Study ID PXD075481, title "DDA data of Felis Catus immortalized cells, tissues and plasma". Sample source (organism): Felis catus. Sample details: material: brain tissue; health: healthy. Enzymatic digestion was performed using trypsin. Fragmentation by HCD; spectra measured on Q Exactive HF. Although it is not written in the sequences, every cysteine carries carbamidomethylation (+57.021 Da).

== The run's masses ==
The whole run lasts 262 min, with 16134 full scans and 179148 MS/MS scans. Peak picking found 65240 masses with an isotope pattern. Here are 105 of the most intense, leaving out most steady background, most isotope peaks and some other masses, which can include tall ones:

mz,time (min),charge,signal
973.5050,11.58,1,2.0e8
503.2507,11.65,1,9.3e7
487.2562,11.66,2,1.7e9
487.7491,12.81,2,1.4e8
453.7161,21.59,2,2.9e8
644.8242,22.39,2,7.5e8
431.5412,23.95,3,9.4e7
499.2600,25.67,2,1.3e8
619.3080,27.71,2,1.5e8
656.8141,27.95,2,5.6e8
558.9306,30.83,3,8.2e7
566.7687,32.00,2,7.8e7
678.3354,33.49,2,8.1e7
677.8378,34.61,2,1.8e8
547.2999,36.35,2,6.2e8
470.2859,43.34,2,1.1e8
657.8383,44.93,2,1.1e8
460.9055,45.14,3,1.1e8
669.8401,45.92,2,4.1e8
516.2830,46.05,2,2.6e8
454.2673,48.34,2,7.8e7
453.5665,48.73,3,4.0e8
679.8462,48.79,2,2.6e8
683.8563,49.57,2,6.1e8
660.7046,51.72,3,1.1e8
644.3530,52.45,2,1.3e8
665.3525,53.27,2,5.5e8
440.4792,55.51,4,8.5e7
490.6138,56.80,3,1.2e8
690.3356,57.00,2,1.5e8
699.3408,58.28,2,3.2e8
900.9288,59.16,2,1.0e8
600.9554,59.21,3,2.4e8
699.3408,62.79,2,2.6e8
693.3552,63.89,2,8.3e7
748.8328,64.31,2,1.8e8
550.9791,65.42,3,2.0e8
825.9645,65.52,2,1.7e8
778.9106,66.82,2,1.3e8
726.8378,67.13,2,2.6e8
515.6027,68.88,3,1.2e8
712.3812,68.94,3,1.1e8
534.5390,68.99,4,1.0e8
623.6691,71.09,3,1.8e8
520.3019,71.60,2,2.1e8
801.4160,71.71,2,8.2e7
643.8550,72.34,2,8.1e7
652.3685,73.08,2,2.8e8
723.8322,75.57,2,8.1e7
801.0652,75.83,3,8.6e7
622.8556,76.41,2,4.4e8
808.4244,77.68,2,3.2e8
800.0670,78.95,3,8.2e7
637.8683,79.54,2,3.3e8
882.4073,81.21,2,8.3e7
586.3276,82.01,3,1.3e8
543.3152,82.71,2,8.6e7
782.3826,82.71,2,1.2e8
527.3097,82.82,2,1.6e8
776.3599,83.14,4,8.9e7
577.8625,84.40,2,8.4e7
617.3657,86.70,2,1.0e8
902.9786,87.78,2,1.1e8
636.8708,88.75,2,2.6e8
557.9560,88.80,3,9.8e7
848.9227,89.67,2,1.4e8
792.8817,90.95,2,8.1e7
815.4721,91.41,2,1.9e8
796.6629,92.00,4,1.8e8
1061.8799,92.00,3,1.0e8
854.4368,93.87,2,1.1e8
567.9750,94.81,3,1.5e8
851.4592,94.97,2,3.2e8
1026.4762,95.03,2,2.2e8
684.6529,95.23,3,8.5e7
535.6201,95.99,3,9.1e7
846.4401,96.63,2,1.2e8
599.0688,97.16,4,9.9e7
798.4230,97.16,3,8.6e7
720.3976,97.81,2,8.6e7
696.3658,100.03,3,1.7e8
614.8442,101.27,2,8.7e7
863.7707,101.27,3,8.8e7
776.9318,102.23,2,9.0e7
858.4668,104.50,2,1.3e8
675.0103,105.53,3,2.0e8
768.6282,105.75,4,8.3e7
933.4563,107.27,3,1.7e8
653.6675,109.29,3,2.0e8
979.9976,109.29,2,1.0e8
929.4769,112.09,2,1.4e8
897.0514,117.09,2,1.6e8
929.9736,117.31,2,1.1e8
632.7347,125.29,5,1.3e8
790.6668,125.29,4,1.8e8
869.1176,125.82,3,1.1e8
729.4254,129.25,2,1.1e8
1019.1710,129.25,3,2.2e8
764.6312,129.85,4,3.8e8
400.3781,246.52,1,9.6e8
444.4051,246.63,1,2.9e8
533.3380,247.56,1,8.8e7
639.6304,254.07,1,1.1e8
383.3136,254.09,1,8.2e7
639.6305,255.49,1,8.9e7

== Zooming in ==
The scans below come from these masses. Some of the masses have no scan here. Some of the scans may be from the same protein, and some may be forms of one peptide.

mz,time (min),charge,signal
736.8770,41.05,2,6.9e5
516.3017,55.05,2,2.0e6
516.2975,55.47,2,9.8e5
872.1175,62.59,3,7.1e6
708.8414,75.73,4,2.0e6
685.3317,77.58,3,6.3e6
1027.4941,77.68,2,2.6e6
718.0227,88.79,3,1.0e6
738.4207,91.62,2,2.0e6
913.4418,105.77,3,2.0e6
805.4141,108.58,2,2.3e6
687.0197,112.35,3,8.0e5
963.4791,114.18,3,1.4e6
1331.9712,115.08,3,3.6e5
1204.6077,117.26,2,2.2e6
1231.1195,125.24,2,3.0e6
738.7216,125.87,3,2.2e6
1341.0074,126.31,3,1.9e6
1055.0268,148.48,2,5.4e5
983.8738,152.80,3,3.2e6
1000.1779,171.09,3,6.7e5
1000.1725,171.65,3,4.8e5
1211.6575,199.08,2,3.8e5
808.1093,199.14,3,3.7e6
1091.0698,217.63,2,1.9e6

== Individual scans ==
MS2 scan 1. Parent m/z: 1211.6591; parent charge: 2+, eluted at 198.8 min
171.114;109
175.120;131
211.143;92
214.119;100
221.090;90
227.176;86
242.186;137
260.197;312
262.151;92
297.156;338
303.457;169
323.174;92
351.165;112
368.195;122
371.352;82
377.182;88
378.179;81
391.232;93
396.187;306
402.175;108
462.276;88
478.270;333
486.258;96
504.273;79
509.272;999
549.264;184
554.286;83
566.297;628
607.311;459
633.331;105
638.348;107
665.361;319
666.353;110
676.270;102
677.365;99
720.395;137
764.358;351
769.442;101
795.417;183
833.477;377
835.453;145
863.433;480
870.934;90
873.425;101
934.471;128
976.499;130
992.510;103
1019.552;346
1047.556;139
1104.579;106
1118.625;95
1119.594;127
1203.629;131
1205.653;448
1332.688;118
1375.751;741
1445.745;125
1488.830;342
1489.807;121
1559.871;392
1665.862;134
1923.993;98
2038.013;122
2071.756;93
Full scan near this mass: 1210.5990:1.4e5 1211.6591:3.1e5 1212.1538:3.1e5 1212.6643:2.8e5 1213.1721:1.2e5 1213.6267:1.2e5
Annotated peaks:
m/z 260.197: y2 +LK
m/z 391.232: y3 +M
m/z 478.270: y4 +S
m/z 607.311: y5 +E
m/z 720.395: y6 +I
m/z 833.477: y7 +L
m/z 1019.552: y9 +AD
m/z 1118.625: y10 +V
m/z 1205.653: y11 +S
m/z 1375.751: y13 +GL
m/z 1488.830: y14 +I
m/z 1559.871: y15 +A
m/z 242.186: b2 +LK
m/z 462.276: b4 +GY
m/z 677.365: b6 +TN
m/z 863.433: b7 +W
m/z 934.471: b8 +A
m/z 1047.556: b9 +I
m/z 1104.579: b10 +G
m/z 795.417: b15^2
m/z 171.114: int. IG
m/z 221.090: int. GY
m/z 227.176: int. LI
m/z 402.175: int. TNW
Best candidate: LKGYTNWAIGLSVADLIESMLK [confident]

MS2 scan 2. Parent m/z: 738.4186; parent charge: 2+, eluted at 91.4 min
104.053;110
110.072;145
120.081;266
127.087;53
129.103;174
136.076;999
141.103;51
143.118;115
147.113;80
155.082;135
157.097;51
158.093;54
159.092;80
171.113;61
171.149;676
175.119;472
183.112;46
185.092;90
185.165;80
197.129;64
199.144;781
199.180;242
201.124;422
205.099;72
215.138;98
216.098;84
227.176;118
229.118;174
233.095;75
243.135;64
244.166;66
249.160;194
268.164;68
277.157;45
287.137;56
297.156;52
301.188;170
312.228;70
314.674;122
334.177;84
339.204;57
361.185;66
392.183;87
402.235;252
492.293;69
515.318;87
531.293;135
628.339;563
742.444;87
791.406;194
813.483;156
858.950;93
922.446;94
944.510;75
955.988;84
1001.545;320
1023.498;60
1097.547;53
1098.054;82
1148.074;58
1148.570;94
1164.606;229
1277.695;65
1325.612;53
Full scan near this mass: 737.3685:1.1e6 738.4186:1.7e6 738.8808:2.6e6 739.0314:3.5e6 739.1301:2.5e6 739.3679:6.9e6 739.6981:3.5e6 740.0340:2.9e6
Annotated peaks:
m/z 147.113: y1 +K
m/z 244.166: y2 +P
m/z 301.188: y3 +G
m/z 402.235: y4 +T
m/z 515.318: y5 +L
m/z 742.444: y7 +NL
m/z 813.483: y8 +A
m/z 1001.545: y10 +GM
m/z 1164.606: y11 +Y
m/z 1277.695: y12 +I
m/z 199.144: b2 +VV
m/z 312.228: b3 +I
m/z 129.103: y1-H2O
m/z 171.149: a2
m/z 127.087: int. GP-CO
m/z 155.082: int. GP
m/z 197.129: int. LT-H2O
m/z 199.180: int. LL-CO
m/z 215.138: int. LT
m/z 227.176: int. LL
m/z 249.160: int. IY-CO
m/z 277.157: int. IY
m/z 334.177: int. IYG
m/z 104.053: immonium M
m/z 136.076: immonium Y
Best candidate: VVIYGMANLLTGPK [confident]
Likely interfering peptide: DLYANTVLSGGTTMYPGIADR, 3+, precursor 739.03. Ions: y1 175.119, b2 229.118, y3 361.185, b3 392.183, y5 531.293, y6 628.339, y7 791.406, y8 922.446, y9 1023.498, y13 1325.612

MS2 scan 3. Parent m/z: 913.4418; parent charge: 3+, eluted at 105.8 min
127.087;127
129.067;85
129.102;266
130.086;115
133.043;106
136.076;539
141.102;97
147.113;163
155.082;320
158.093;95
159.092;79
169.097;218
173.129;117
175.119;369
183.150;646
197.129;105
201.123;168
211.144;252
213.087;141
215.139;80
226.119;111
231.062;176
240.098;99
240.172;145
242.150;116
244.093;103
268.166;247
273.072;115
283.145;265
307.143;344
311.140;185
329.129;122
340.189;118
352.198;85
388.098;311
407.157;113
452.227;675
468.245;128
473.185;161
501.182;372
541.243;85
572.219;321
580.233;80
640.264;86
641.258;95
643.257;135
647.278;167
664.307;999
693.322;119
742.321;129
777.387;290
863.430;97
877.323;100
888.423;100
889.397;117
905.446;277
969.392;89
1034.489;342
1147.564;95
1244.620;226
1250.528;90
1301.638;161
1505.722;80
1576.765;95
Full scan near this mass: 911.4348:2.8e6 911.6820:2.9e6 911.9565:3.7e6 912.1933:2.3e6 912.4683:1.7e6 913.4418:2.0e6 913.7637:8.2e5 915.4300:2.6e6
Annotated peaks:
m/z 147.113: y1 +K
m/z 307.143: y2 +C
m/z 541.243: y4 +SF
m/z 742.321: y6 +SN
m/z 889.397: y7 +F
m/z 1250.528: y10 +TEM
m/z 201.123: b2 +IS
m/z 129.102: y1-H2O
m/z 130.086: y1-NH3
m/z 173.129: a2
m/z 133.043: immonium C(cam)
Best candidate: ISPEDTHLAVSQPLTEMFSNSFCK [fairly confident]

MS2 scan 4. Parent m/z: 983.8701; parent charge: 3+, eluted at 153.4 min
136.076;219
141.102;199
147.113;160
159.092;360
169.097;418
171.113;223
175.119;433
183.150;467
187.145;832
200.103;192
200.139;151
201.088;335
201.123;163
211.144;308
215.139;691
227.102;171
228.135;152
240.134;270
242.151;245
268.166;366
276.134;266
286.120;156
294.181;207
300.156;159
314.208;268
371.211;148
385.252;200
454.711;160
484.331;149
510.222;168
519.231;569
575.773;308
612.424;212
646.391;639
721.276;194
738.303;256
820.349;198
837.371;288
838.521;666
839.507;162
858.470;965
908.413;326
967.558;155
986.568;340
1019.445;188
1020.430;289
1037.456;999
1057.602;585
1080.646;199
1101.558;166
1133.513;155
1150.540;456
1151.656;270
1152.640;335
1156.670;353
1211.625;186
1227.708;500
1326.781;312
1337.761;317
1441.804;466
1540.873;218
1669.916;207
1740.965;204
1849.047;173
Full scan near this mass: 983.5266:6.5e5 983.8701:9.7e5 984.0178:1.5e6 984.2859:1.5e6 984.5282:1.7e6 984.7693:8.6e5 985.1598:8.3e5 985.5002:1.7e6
Annotated peaks:
m/z 175.119: y1 +R
m/z 484.331: y4 +PLV
m/z 612.424: y5 +K
m/z 838.521: y7 +PE
m/z 967.558: y8 +E
m/z 1080.646: y9 +L
m/z 1337.761: y11 +WA
m/z 1849.047: y16
m/z 169.097: b2 +AP
m/z 240.134: b3 +A
m/z 1101.558: b12
m/z 141.102: a2
m/z 159.092: immonium W
Best candidate: APALGGSFTGLEPMGLLWALEPEKPLVR [fairly confident]

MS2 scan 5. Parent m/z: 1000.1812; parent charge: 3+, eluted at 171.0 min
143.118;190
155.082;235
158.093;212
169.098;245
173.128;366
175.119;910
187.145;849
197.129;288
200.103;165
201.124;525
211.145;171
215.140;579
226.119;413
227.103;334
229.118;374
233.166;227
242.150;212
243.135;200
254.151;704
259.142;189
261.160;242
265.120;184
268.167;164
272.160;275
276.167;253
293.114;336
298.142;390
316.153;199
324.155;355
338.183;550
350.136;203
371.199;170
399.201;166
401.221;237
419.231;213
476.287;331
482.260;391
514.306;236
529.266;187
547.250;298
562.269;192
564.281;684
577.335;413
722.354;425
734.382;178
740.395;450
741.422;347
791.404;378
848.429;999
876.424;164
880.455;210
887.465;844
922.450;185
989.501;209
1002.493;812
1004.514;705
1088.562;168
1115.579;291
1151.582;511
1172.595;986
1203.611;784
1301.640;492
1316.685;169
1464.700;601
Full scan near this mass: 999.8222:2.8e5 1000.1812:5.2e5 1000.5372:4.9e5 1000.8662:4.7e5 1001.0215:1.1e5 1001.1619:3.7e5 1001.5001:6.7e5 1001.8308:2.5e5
Annotated peaks:
m/z 175.119: y1 +R
m/z 338.183: y2 +Y
m/z 564.281: y4 +PE
m/z 734.382: y6 +GL
m/z 791.404: y7 +G
m/z 848.429: y8 +G
m/z 1004.514: y10 +GV
m/z 1151.582: y11 +F
m/z 272.160: b3 +GTL
m/z 419.231: b4 +F
m/z 158.093: y1-NH3
m/z 547.250: y4-NH3
m/z 254.151: b3-H2O
m/z 401.221: b4-H2O
m/z 514.306: b5-H2O
m/z 1088.562: b11-H2O
m/z 268.167: int. PGI
m/z 324.155: int. PPE
m/z 399.201: int. PGPF
m/z 482.260: int. PGIVD
Best candidate: GTLFLPPEPGPFPGIVDIFGVGGGLPEYR [fairly confident]
Likely interfering peptide: TLSSSTQASIEIDSLYEGIDFYTSITR, 3+, precursor 999.82. Ions: b2 215.140, y2 276.167, y6 740.395, y7 887.465, y8 1002.493, y9 1115.579, y10 1172.595, y11 1301.640, y12 1464.700

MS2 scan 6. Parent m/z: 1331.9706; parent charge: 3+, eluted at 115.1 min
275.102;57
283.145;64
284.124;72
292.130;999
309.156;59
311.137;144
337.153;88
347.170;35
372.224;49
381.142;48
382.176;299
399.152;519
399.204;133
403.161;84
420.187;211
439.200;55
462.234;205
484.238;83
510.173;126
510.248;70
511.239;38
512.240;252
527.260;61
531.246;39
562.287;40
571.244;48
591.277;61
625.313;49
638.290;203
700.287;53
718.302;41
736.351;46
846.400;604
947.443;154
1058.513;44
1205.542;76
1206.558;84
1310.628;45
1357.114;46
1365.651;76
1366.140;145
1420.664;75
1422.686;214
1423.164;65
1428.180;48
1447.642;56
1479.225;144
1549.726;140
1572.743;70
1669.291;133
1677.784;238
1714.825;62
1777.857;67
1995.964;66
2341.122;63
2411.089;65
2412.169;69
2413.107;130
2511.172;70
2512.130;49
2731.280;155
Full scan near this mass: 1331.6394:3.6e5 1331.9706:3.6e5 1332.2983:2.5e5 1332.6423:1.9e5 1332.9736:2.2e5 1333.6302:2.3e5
Annotated peaks:
m/z 462.234: y3 +WEK
m/z 591.277: y4 +E
m/z 846.400: y7 +PGT
m/z 947.443: y8 +T
m/z 1205.542: y10 +EE
m/z 1420.664: y12 +SK
m/z 1549.726: y13 +E
m/z 1677.784: y14 +K
m/z 2411.089: y21
m/z 1365.651: y24^2 +GYV
m/z 382.176: b3 +AFY
m/z 638.290: b5 +QQ
m/z 1357.114: y24-NH3^2
m/z 1669.291: y30-NH3^2
m/z 284.124: int. PDA
m/z 399.152: int. PDAD
m/z 420.187: int. YQQ
m/z 439.200: int. FYQ
Best candidate: AFYQQPDADIIGYVASEEAFVKESKEETPGTEWEK at M+2 [fairly confident]

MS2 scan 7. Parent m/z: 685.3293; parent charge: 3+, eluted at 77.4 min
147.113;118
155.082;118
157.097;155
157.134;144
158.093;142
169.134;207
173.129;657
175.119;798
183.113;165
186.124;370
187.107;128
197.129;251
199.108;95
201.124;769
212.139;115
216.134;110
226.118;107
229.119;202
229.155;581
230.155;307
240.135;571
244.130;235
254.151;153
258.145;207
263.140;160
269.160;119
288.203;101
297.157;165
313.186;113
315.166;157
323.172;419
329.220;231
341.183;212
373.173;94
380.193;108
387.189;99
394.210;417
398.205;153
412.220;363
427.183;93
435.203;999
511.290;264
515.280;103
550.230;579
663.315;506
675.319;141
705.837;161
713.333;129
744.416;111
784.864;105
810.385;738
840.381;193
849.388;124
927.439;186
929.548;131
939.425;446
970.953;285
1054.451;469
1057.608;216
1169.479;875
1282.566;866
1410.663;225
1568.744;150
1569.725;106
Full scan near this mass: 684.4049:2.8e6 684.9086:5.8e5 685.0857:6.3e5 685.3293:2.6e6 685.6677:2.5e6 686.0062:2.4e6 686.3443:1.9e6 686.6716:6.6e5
Annotated peaks:
m/z 175.119: y1 +R
m/z 435.203: y3 +ME
m/z 550.230: y4 +D
m/z 663.315: y5 +L
m/z 810.385: y6 +F
m/z 939.425: y7 +E
m/z 1054.451: y8 +D
m/z 1169.479: y9 +D
m/z 1282.566: y10 +L
m/z 1410.663: y11 +K
m/z 705.837: y11^2
m/z 1568.744: y13 +GT
m/z 784.864: y13^2
m/z 849.388: y14^2 +E
m/z 927.439: y16^2 +GV
m/z 970.953: y17^2 +S
m/z 201.124: b2 +IS
m/z 258.145: b3 +G
m/z 158.093: y1-NH3
m/z 840.381: y14-H2O^2
m/z 183.113: b2-H2O
m/z 240.135: b3-H2O
m/z 173.129: a2
m/z 157.097: int. GV
m/z 226.118: int. SGV-H2O
m/z 229.119: int. VE
m/z 244.130: int. SGV
m/z 373.173: int. SGVE
m/z 387.189: int. VEGT
Best candidate: ISGVEGTKLDDEFLDMER [confident]

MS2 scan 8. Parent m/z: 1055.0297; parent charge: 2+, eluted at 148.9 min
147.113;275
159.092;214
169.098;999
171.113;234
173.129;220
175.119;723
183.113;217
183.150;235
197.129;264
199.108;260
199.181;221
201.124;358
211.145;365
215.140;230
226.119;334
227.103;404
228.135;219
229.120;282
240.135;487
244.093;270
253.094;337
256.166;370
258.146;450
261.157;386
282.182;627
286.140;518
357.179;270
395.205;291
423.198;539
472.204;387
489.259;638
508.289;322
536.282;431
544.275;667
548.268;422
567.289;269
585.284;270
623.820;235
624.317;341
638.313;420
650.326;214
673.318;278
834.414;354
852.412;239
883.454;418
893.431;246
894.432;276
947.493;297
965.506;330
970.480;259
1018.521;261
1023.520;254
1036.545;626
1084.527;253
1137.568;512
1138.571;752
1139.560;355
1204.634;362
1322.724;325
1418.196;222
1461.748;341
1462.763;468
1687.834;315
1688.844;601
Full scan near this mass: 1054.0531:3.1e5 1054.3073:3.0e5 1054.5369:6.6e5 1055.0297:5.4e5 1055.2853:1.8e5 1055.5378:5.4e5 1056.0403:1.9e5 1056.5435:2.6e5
Annotated peaks:
m/z 147.113: y1 +K
m/z 544.275: y5
m/z 673.318: y6 +E
m/z 883.454: y8 +PL
m/z 970.480: y9 +S
m/z 1084.527: y10 +N
m/z 286.140: b3 +DGL
m/z 357.179: b4 +A
m/z 472.204: b5 +D
m/z 585.284: b6 +I
m/z 258.146: a3
Best candidate: DGLADILDVLNSPLEGPDQK [confident]

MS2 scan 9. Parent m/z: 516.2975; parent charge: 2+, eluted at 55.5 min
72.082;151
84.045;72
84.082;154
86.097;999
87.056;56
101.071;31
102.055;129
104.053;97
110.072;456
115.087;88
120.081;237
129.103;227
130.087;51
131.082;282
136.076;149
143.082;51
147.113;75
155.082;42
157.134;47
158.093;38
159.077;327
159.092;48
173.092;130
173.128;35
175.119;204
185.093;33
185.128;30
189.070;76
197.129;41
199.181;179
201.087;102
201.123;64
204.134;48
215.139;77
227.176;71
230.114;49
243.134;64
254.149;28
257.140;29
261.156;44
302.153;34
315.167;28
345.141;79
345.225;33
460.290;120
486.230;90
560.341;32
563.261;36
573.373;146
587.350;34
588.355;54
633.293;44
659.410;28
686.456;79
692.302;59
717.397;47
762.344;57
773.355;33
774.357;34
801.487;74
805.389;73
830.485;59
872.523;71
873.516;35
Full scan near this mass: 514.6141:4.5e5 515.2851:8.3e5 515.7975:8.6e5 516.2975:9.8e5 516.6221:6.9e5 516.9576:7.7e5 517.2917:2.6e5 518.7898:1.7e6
Annotated peaks:
m/z 175.119: y1 +R
m/z 460.290: y4 +TLA
m/z 573.373: y5 +I
m/z 686.456: y6 +I
m/z 801.487: y7 +D
m/z 872.523: y8 +A
m/z 159.077: b2 +SA
m/z 230.114: b3 +A
m/z 345.141: b4 +D
m/z 158.093: y1-NH3
m/z 131.082: a2
m/z 86.097: immonium L/I
Best candidate: SAADIITLAR at M+1 [fairly confident]; else MGLALTAINK [doubtful]

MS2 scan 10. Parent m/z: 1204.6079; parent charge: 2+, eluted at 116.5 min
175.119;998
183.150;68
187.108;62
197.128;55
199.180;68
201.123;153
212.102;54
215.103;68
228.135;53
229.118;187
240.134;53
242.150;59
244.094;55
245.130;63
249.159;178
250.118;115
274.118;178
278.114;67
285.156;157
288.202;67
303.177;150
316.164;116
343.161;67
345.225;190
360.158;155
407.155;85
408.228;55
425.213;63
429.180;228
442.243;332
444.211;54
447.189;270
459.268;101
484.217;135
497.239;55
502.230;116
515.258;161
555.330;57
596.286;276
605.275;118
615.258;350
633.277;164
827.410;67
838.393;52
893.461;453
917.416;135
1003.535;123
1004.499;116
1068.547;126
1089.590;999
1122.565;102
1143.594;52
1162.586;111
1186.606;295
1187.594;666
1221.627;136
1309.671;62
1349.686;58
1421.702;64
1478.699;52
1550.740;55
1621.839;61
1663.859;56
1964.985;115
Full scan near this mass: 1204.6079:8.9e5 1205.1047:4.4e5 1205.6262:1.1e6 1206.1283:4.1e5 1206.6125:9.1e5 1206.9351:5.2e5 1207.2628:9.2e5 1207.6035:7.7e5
Annotated peaks:
m/z 175.119: y1 +R
m/z 303.177: y3 +AG
m/z 515.258: y5 +PD
m/z 838.393: y8 +GHE
m/z 1421.702: y13
m/z 1550.740: y14 +E
m/z 1964.985: y18
m/z 215.103: b2 +DV
m/z 343.161: b3 +Q
m/z 444.211: b4 +T
m/z 497.239: y5-H2O
m/z 187.108: a2
Best candidate: DVQTPFAVELEVLEGHEPDAGR [fairly confident]
Likely interfering peptide: LLDFGSLSNLQVTQPTVGMNFK, 2+, precursor 1205.11. Ions: y5 596.286, y8 893.461, y10 1122.565, y11 1221.627, y12 1349.686, y15 1663.859

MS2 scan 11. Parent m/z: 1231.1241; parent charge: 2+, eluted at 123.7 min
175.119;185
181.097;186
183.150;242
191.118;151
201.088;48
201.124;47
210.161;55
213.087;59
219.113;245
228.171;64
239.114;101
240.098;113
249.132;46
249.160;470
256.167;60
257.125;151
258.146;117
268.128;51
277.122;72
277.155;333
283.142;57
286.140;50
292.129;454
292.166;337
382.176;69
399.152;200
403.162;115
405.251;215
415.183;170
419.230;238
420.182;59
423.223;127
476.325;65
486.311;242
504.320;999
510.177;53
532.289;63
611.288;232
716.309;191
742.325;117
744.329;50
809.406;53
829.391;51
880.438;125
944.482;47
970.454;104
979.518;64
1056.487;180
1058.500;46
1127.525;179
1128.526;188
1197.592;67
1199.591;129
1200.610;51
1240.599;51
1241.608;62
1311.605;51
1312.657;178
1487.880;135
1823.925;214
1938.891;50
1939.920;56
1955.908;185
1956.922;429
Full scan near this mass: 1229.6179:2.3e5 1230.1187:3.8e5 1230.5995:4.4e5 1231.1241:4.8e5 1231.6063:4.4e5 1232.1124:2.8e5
Annotated peaks:
m/z 809.406: y7
m/z 880.438: y8 +A
m/z 979.518: y9 +V
m/z 1199.591: y11 +GY
m/z 1312.657: y12 +I
m/z 1823.925: y17
m/z 219.113: b2 +AF
m/z 382.176: b3 +Y
m/z 228.171: y2-H2O
m/z 191.118: a2
Best candidate: AFYQQPDADIIGYVASEEAFVK [fairly confident]

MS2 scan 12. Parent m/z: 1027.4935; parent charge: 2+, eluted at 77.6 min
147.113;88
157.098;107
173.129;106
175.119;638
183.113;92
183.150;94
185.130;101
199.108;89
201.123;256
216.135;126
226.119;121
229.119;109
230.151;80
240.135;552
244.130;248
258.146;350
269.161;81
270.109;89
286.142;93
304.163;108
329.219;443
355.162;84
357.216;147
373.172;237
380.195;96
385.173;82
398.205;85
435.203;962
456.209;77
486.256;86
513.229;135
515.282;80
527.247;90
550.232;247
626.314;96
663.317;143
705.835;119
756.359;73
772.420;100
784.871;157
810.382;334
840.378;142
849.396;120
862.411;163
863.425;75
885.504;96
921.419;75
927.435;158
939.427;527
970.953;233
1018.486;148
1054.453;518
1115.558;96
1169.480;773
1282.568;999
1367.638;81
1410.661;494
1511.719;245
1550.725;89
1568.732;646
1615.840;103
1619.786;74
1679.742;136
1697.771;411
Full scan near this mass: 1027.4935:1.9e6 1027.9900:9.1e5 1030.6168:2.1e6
Same neutral mass as scan 7, in a different charge state and at about the same time. Recurring here: scan 7's y10, y11, y11^2, y13, y13^2, y14^2, y16^2 and y17^2.
Annotated peaks:
m/z 175.119: y1 +R
m/z 304.163: y2 +E
m/z 435.203: y3 +M
m/z 550.232: y4 +D
m/z 663.317: y5 +L
m/z 810.382: y6 +F
m/z 939.427: y7 +E
m/z 1054.453: y8 +D
m/z 1169.480: y9 +D
m/z 1282.568: y10 +L
m/z 1410.661: y11 +K
m/z 705.835: y11^2
m/z 1511.719: y12 +T
m/z 756.359: y12^2
m/z 1568.732: y13 +G
m/z 784.871: y13^2
m/z 1697.771: y14 +E
m/z 849.396: y14^2
m/z 927.435: y16^2 +GV
m/z 970.953: y17^2 +S
m/z 201.123: b2 +IS
m/z 258.146: b3 +G
m/z 357.216: b4 +V
m/z 486.256: b5 +E
m/z 772.420: b8 +GTK
m/z 885.504: b9 +L
m/z 1115.558: b11 +DD
m/z 1619.786: b15
m/z 921.419: y7-H2O
m/z 1550.725: y13-H2O
m/z 840.378: y14-H2O^2
m/z 183.113: b2-H2O
m/z 240.135: b3-H2O
m/z 626.314: b7-H2O
m/z 173.129: a2
m/z 230.151: a3
m/z 329.219: a4
m/z 1018.486: p-H2O^2
m/z 157.098: int. GV
m/z 226.119: int. SGV-H2O
m/z 229.119: int. VE
m/z 244.130: int. SGV
m/z 286.142: int. GVE
m/z 373.172: int. SGVE
Best candidate: ISGVEGTKLDDEFLDMER [confident]

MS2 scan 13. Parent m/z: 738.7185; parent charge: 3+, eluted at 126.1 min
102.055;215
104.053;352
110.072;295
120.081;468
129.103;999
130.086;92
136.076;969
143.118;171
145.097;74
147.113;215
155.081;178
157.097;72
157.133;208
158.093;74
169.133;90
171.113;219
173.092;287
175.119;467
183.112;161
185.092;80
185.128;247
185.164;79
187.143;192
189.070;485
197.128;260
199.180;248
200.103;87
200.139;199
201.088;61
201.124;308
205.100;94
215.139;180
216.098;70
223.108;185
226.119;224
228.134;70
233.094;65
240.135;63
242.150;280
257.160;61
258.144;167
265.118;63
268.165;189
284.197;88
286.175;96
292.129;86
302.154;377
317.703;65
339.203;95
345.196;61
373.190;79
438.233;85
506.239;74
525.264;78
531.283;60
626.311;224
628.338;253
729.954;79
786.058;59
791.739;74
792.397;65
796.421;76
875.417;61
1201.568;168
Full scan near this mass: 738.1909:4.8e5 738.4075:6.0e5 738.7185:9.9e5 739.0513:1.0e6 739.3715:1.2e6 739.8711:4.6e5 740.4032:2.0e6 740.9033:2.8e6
Annotated peaks:
m/z 147.113: y1 +K
m/z 438.233: y3 +YQ
m/z 525.264: y4 +S
m/z 626.311: y5 +T
m/z 796.421: y7 +AV
m/z 1201.568: y10 +FEE
m/z 189.070: b2 +MG
m/z 302.154: b3 +L
m/z 373.190: b4 +A
m/z 129.103: y1-H2O
m/z 130.086: y1-NH3
m/z 257.160: y2-H2O
m/z 258.144: y2-NH3
m/z 345.196: a4
m/z 242.150: int. GLA
m/z 268.165: int. ALT-H2O
m/z 286.175: int. ALT
m/z 102.055: immonium E
m/z 104.053: immonium M
m/z 120.081: immonium F
m/z 136.076: immonium Y
Best candidate: MGLALTAINKFEEAVTSYQK [fairly confident]

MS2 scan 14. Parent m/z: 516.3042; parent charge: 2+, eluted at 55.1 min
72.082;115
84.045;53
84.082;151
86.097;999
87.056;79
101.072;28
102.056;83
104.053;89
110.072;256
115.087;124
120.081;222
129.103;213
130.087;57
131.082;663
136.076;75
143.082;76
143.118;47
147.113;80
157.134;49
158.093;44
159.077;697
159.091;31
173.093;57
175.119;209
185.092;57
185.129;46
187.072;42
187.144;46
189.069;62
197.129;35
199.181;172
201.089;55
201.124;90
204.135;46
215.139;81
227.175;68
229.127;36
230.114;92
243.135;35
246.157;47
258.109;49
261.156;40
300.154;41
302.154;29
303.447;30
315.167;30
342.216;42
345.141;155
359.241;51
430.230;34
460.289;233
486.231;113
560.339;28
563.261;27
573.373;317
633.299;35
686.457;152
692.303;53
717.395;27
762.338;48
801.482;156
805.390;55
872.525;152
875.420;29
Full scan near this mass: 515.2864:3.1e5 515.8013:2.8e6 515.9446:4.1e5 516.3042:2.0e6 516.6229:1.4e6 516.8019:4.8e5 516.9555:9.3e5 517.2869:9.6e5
Annotated peaks:
m/z 175.119: y1 +R
m/z 359.241: y3 +AI
m/z 460.289: y4 +T
m/z 573.373: y5 +I
m/z 686.457: y6 +I
m/z 801.482: y7 +D
m/z 230.114: b2 +TQ
m/z 345.141: b3 +D
m/z 158.093: y1-NH3
m/z 342.216: y3-NH3
m/z 84.045: immonium Q-NH3
m/z 86.097: immonium L/I
m/z 101.072: immonium Q
Best candidate: TQDIITAIR at M+1 [fairly confident]; else SAADIITLAR at M+1 [doubtful]
Likely interfering peptide: RDVDFELIKVEGK, 3+, precursor 516.61. Ions: y1 147.113, y2 204.135, b4 486.231, y5 560.339, b5 633.299, b6 762.338

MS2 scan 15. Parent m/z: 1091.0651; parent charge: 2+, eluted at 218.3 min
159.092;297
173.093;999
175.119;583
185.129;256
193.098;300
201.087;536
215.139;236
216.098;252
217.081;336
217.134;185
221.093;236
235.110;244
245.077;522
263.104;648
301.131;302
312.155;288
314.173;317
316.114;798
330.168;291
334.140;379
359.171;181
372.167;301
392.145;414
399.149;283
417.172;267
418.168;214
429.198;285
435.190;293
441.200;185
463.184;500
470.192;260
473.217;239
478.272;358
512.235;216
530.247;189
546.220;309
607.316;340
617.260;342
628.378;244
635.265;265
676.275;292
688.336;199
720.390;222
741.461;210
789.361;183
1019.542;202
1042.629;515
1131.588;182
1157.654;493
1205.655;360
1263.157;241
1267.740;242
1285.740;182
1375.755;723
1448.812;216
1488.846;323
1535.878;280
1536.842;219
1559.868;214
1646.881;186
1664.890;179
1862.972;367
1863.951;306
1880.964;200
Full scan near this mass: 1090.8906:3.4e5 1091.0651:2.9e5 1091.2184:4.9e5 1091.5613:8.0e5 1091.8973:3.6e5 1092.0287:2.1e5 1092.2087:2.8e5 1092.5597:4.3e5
Compared with scan 1, this peptide measures about 241.19 Da lighter. Shared peaks include scan 1's y4, y5, y6, y9, y11, y13, y14 and y15. Shifted by that mass: scan 1's b4 to 221.093 (b2 here).
Annotated peaks:
m/z 478.272: y4
m/z 607.316: y5 +E
m/z 720.390: y6 +I
m/z 1019.542: y9 +ADL
m/z 1205.655: y11 +SV
m/z 1375.755: y13 +GL
m/z 1488.846: y14 +I
m/z 1559.868: y15 +A
m/z 221.093: b2 +GY
m/z 418.168: b4-H2O
m/z 676.275: b6-NH3
m/z 789.361: b7-NH3
m/z 193.098: a2
m/z 312.155: int. IES-H2O
m/z 330.168: int. IES
m/z 372.167: int. NWA
m/z 473.217: int. TNWA
m/z 159.092: immonium W
Best candidate: GYTNWAIGLSVADLIESMLK [fairly confident]

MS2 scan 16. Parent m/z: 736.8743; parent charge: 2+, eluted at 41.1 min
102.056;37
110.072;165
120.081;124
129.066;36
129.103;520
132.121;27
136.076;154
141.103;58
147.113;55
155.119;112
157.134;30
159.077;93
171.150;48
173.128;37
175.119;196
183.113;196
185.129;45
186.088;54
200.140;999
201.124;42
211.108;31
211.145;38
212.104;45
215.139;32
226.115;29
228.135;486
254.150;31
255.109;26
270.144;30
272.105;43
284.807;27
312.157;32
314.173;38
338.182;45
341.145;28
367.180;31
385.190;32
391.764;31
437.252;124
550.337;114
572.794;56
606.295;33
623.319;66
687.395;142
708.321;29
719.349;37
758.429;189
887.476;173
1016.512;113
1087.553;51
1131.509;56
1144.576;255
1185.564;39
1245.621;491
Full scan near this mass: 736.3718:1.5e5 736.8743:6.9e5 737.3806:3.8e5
Annotated peaks:
m/z 175.119: y1 +R
m/z 437.252: y3 +YV
m/z 550.337: y4 +I
m/z 687.395: y5 +H
m/z 758.429: y6 +A
m/z 887.476: y7 +E
m/z 1016.512: y8 +E
m/z 1087.553: y9 +A
m/z 1144.576: y10 +G
m/z 572.794: y10^2
m/z 1245.621: y11 +T
m/z 623.319: y11^2
m/z 228.135: b2 +NI
m/z 211.108: b2-NH3
m/z 312.157: b3-NH3
m/z 200.140: a2
m/z 129.066: int. GA
m/z 159.077: int. TG
m/z 215.139: int. IT
m/z 102.056: immonium E
m/z 110.072: immonium H
m/z 136.076: immonium Y
Best candidate: NITGAEEAHIYVR [confident]

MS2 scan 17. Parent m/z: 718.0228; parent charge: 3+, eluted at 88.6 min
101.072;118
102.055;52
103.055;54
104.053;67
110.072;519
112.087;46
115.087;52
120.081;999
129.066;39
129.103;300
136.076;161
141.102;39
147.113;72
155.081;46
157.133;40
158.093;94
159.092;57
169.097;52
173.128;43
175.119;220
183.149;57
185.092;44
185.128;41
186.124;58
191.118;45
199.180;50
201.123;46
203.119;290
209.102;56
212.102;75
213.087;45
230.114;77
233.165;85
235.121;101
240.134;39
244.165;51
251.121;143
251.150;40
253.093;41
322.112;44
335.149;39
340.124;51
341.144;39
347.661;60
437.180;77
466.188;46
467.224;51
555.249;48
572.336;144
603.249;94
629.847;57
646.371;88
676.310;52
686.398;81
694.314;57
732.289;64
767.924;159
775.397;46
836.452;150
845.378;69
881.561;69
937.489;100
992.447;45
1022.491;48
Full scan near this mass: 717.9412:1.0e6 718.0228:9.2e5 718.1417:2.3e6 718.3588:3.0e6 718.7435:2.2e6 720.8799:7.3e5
Annotated peaks:
m/z 175.119: y1 +R
m/z 646.371: y6
m/z 775.397: y7 +E
m/z 572.336: y10^2 +VLR
m/z 629.847: y11^2 +D
m/z 686.398: y12^2 +L
m/z 767.924: y13^2 +Y
m/z 836.452: y14^2 +H
m/z 937.489: y16^2 +SD
m/z 158.093: y1-NH3
m/z 251.121: a2
m/z 141.102: int. PA-CO
m/z 169.097: int. PA
m/z 253.093: int. DH
m/z 322.112: int. SDH-H2O
m/z 340.124: int. SDH
m/z 102.055: immonium E
m/z 104.053: immonium M
m/z 110.072: immonium H
m/z 112.087: immonium R-NH3
m/z 120.081: immonium F
m/z 136.076: immonium Y
Best candidate: FMSDHYLDVLREPAVFGR [confident]

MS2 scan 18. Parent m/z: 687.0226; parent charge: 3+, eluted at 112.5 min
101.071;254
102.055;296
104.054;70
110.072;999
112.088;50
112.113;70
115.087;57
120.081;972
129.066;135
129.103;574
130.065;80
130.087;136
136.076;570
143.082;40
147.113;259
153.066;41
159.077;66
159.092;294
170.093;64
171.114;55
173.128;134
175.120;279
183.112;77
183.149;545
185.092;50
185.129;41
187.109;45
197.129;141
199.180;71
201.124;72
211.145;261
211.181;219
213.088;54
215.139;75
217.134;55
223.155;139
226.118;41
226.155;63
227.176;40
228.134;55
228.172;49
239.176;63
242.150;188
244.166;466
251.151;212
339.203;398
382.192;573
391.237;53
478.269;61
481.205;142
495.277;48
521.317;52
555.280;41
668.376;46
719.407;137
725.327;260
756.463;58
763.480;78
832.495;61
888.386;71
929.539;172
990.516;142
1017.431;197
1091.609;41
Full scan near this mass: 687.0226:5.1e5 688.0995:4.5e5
Annotated peaks:
m/z 147.113: y1 +K
m/z 244.166: y2 +P
m/z 391.237: y3 +F
m/z 478.269: y4 +S
m/z 719.407: y6 +QL
m/z 832.495: y7 +L
m/z 929.539: y8 +P
m/z 382.192: b3 +MLH
m/z 495.277: b4 +I
m/z 725.327: b6 +DD
m/z 888.386: b7 +Y
m/z 1017.431: b8 +E
m/z 129.103: y1-H2O
m/z 130.087: y1-NH3
m/z 226.155: y2-H2O
m/z 217.134: a2
m/z 173.128: int. LS-CO
m/z 183.112: int. LS-H2O
m/z 183.149: int. LP-CO
m/z 201.124: int. LS
m/z 211.145: int. LP
m/z 223.155: int. LH-CO
m/z 242.150: int. LQ
m/z 251.151: int. LH
m/z 339.203: int. PLQ
m/z 481.205: int. HIDD
m/z 101.071: immonium Q
m/z 102.055: immonium E
m/z 104.054: immonium M
m/z 110.072: immonium H
m/z 120.081: immonium F
m/z 136.076: immonium Y
Best candidate: MLHIDDYELPLQLSFPK [confident]

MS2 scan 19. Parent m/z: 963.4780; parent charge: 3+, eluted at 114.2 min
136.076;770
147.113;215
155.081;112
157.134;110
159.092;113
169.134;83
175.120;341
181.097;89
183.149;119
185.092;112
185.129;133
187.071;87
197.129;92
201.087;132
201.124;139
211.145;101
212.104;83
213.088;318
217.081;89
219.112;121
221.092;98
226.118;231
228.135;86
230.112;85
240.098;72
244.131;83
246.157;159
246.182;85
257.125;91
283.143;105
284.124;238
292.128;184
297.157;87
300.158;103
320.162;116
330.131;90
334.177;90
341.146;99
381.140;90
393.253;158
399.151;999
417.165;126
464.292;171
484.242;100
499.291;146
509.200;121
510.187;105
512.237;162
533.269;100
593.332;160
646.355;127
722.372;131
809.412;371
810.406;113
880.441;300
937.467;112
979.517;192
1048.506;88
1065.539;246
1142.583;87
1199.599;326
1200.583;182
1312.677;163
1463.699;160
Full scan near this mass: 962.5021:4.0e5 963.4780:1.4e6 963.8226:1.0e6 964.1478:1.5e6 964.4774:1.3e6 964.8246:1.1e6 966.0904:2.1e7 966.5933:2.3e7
Relative to scan 11, the neutral mass is about 427.18 Da heavier. Recurring here: scan 11's y8, y9, y11 and y12.
Annotated peaks:
m/z 147.113: y1 +K
m/z 246.182: y2 +V
m/z 393.253: y3 +F
m/z 197.129: y3^2
m/z 464.292: y4 +A
m/z 593.332: y5 +E
m/z 722.372: y6 +E
m/z 880.441: y8 +AS
m/z 979.517: y9 +V
m/z 1142.583: y10 +Y
m/z 1199.599: y11 +G
m/z 1312.677: y12 +I
m/z 185.129: b2 +IA
m/z 300.158: b3 +D
m/z 499.291: b5 +KA
m/z 646.355: b6 +F
m/z 809.412: b7 +Y
m/z 937.467: b8 +Q
m/z 1065.539: b9 +Q
m/z 533.269: b9^2
m/z 1463.699: b13
m/z 1048.506: b9-NH3
m/z 157.134: a2
m/z 185.092: int. PD-CO
m/z 187.071: int. AD
m/z 201.087: int. EA
m/z 213.088: int. PD
m/z 217.081: int. SE
m/z 219.112: int. AF
m/z 221.092: int. GY
m/z 226.118: int. QP
m/z 244.131: int. DK
m/z 257.125: int. QQ
m/z 284.124: int. PDA
m/z 292.128: int. YQ
m/z 320.162: int. GYV
m/z 330.131: int. EEA
m/z 334.177: int. IGY
m/z 341.146: int. QPD
m/z 399.151: int. PDAD
m/z 417.165: int. ASEE
m/z 512.237: int. PDADI
m/z 136.076: immonium Y
Best candidate: IADKAFYQQPDADIIGYVASEEAFVK [confident]

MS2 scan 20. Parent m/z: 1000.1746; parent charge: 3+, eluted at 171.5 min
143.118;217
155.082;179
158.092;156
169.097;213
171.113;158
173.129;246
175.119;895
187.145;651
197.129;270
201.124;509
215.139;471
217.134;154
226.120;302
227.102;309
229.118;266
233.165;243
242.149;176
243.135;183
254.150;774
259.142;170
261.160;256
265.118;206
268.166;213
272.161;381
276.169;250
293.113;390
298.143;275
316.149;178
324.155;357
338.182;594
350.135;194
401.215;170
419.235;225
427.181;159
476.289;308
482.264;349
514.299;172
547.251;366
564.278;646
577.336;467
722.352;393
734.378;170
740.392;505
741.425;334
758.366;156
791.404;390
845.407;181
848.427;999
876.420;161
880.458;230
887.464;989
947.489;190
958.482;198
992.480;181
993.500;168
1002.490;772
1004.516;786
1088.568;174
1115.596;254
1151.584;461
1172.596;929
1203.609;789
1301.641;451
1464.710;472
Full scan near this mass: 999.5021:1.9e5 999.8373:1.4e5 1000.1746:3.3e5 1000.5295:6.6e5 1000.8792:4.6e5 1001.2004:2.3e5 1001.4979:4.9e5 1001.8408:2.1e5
The same precursor as scan 5 and at about the same time. Recurring here: scan 5's y1, y2, y4, y6, y7, y8, y10 and y11.
Annotated peaks:
m/z 175.119: y1 +R
m/z 338.182: y2 +Y
m/z 564.278: y4 +PE
m/z 734.378: y6 +GL
m/z 791.404: y7 +G
m/z 848.427: y8 +G
m/z 947.489: y9 +V
m/z 1004.516: y10 +G
m/z 1151.584: y11 +F
m/z 272.161: b3 +GTL
m/z 158.092: y1-NH3
m/z 547.251: y4-NH3
m/z 254.150: b3-H2O
m/z 401.215: b4-H2O
m/z 514.299: b5-H2O
m/z 1088.568: b11-H2O
m/z 268.166: int. PGI
m/z 324.155: int. PPE
m/z 482.264: int. PGIVD
Best candidate: GTLFLPPEPGPFPGIVDIFGVGGGLPEYR [fairly confident]
Likely interfering peptide: TLSSSTQASIEIDSLYEGIDFYTSITR, 3+, precursor 999.85. Ions: b2 215.139, y2 276.169, y6 740.392, y7 887.464, y8 1002.490, y10 1172.596, y11 1301.641, y12 1464.710

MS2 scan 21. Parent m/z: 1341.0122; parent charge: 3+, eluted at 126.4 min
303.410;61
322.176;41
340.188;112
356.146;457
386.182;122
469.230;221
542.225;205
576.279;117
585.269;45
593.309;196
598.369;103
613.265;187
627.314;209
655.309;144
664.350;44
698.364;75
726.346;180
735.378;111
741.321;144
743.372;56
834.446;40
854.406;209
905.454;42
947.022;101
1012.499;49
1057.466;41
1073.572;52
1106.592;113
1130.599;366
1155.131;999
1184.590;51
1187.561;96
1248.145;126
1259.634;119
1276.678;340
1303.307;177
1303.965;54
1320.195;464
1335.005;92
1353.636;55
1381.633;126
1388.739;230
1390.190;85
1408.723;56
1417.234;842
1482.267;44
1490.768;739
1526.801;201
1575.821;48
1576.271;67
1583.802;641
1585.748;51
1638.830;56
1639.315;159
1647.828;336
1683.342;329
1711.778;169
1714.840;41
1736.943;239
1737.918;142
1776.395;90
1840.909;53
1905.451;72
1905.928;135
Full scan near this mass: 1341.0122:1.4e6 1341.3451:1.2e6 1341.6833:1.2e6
Annotated peaks:
m/z 593.309: y5
m/z 664.350: y6 +A
m/z 735.378: y7 +A
m/z 834.446: y8 +V
m/z 1073.572: y11 +PAA
m/z 1130.599: y12 +G
m/z 1259.634: y13 +E
m/z 1526.801: y16 +PAV
m/z 1736.943: y18 +PL
m/z 947.022: y19^2 +R
m/z 1106.592: y22^2 +GYV
m/z 1155.131: y23^2 +P
m/z 1248.145: y24^2 +W
m/z 1276.678: y25^2 +G
m/z 1320.195: y26^2 +S
m/z 1388.739: y27^2 +H
m/z 1417.234: y28^2 +G
m/z 1490.768: y29^2 +F
m/z 1583.802: y30^2 +W
m/z 1647.828: y31^2 +Q
m/z 1683.342: y32^2 +A
m/z 1776.395: y33^2 +W
m/z 1840.909: y34^2 +E
m/z 1905.451: y35^2 +E
m/z 340.188: b3 +LPE
m/z 469.230: b4 +E
m/z 655.309: b5 +W
m/z 726.346: b6 +A
m/z 854.406: b7 +Q
m/z 1187.561: b9 +WF
m/z 1381.633: b11 +GH
m/z 1711.778: b14 +SGW
m/z 576.279: y5-NH3
m/z 1408.723: y28-NH3^2
m/z 1482.267: y29-NH3^2
m/z 1638.830: y31-H2O^2
m/z 1639.315: y31-NH3^2
m/z 322.176: b3-H2O
m/z 627.314: a5
m/z 1353.636: a11
m/z 1335.005: p-NH3^3
m/z 356.146: int. PEE
m/z 386.182: int. WAQ
m/z 542.225: int. PEEW
m/z 613.265: int. PEEWA
m/z 741.321: int. PEEWAQ
Best candidate: LPEEWAQWFGHSGWPGYVRPLPAVEGPAAVAAPAYSR at M+1 [confident]

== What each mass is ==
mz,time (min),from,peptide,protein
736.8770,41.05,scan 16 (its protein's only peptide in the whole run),NITGAEEAHIYVR,OPALIN (rests on one peptide)
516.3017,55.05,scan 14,TQDIITAIR at M+1,-
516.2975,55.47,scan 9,SAADIITLAR at M+1,CRMP1
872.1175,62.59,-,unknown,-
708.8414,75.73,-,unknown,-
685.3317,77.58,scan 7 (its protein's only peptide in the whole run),ISGVEGTKLDDEFLDMER,SH3GL3 (rests on one peptide)
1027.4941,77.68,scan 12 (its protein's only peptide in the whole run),ISGVEGTKLDDEFLDMER,SH3GL3 (rests on one peptide)
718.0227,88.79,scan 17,FMSDHYLDVLREPAVFGR,KBTBD11
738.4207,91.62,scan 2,VVIYGMANLLTGPK,VAT1
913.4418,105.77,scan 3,ISPEDTHLAVSQPLTEMFSNSFCK,SGTB
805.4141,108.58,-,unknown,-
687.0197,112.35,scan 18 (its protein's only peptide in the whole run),MLHIDDYELPLQLSFPK,DPP10 (rests on one peptide)
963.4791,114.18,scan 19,IADKAFYQQPDADIIGYVASEEAFVK,CLTB
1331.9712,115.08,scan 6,AFYQQPDADIIGYVASEEAFVKESKEETPGTEWEK at M+2,CLTB
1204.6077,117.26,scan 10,DVQTPFAVELEVLEGHEPDAGR,Acyl-CoA thioesterase 2 (A0ABI8A1C5)
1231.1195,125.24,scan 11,AFYQQPDADIIGYVASEEAFVK,CLTB
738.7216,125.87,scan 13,MGLALTAINKFEEAVTSYQK,SGTB
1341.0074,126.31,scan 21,LPEEWAQWFGHSGWPGYVRPLPAVEGPAAVAAPAYSR at M+1,HSPB1
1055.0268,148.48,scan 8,DGLADILDVLNSPLEGPDQK,Acyl-CoA thioesterase 2 (A0ABI8A1C5)
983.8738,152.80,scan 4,APALGGSFTGLEPMGLLWALEPEKPLVR,Acyl-CoA thioesterase 2 (A0ABI8A1C5)
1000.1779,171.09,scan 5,GTLFLPPEPGPFPGIVDIFGVGGGLPEYR,Acyl-CoA thioesterase 2 (A0ABI8A1C5)
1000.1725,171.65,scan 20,GTLFLPPEPGPFPGIVDIFGVGGGLPEYR,Acyl-CoA thioesterase 2 (A0ABI8A1C5)
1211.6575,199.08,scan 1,LKGYTNWAIGLSVADLIESMLK,LDHB
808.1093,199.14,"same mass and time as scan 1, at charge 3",LKGYTNWAIGLSVADLIESMLK,LDHB
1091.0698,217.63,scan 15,GYTNWAIGLSVADLIESMLK,LDHB

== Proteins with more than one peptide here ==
- Scans 1 and 15: 2 peptides of L-lactate dehydrogenase (LDHB, A0ABI7YQD8). These scans cover residues 262-283 of its 351 residues.
- Scans 3 and 13: 2 peptides of SGTA homodimerisation domain-containing protein (SGTB, A0ABI7ZKG2). These scans cover residues 45-68 and 159-178 of its 304 residues.
- Scans 4, 5, 8, 10 and 20: 4 peptides of Acyl-CoA thioesterase 2 (LOC101092274, A0ABI8A1C5). These scans cover residues 103-130, 135-156, 184-212 and 325-344 of its 457 residues.
- Scans 6, 11 and 19: 3 peptides of Clathrin light chain (CLTB, A0ABI7ZNC8). These scans cover residues 156-194 of its 229 residues.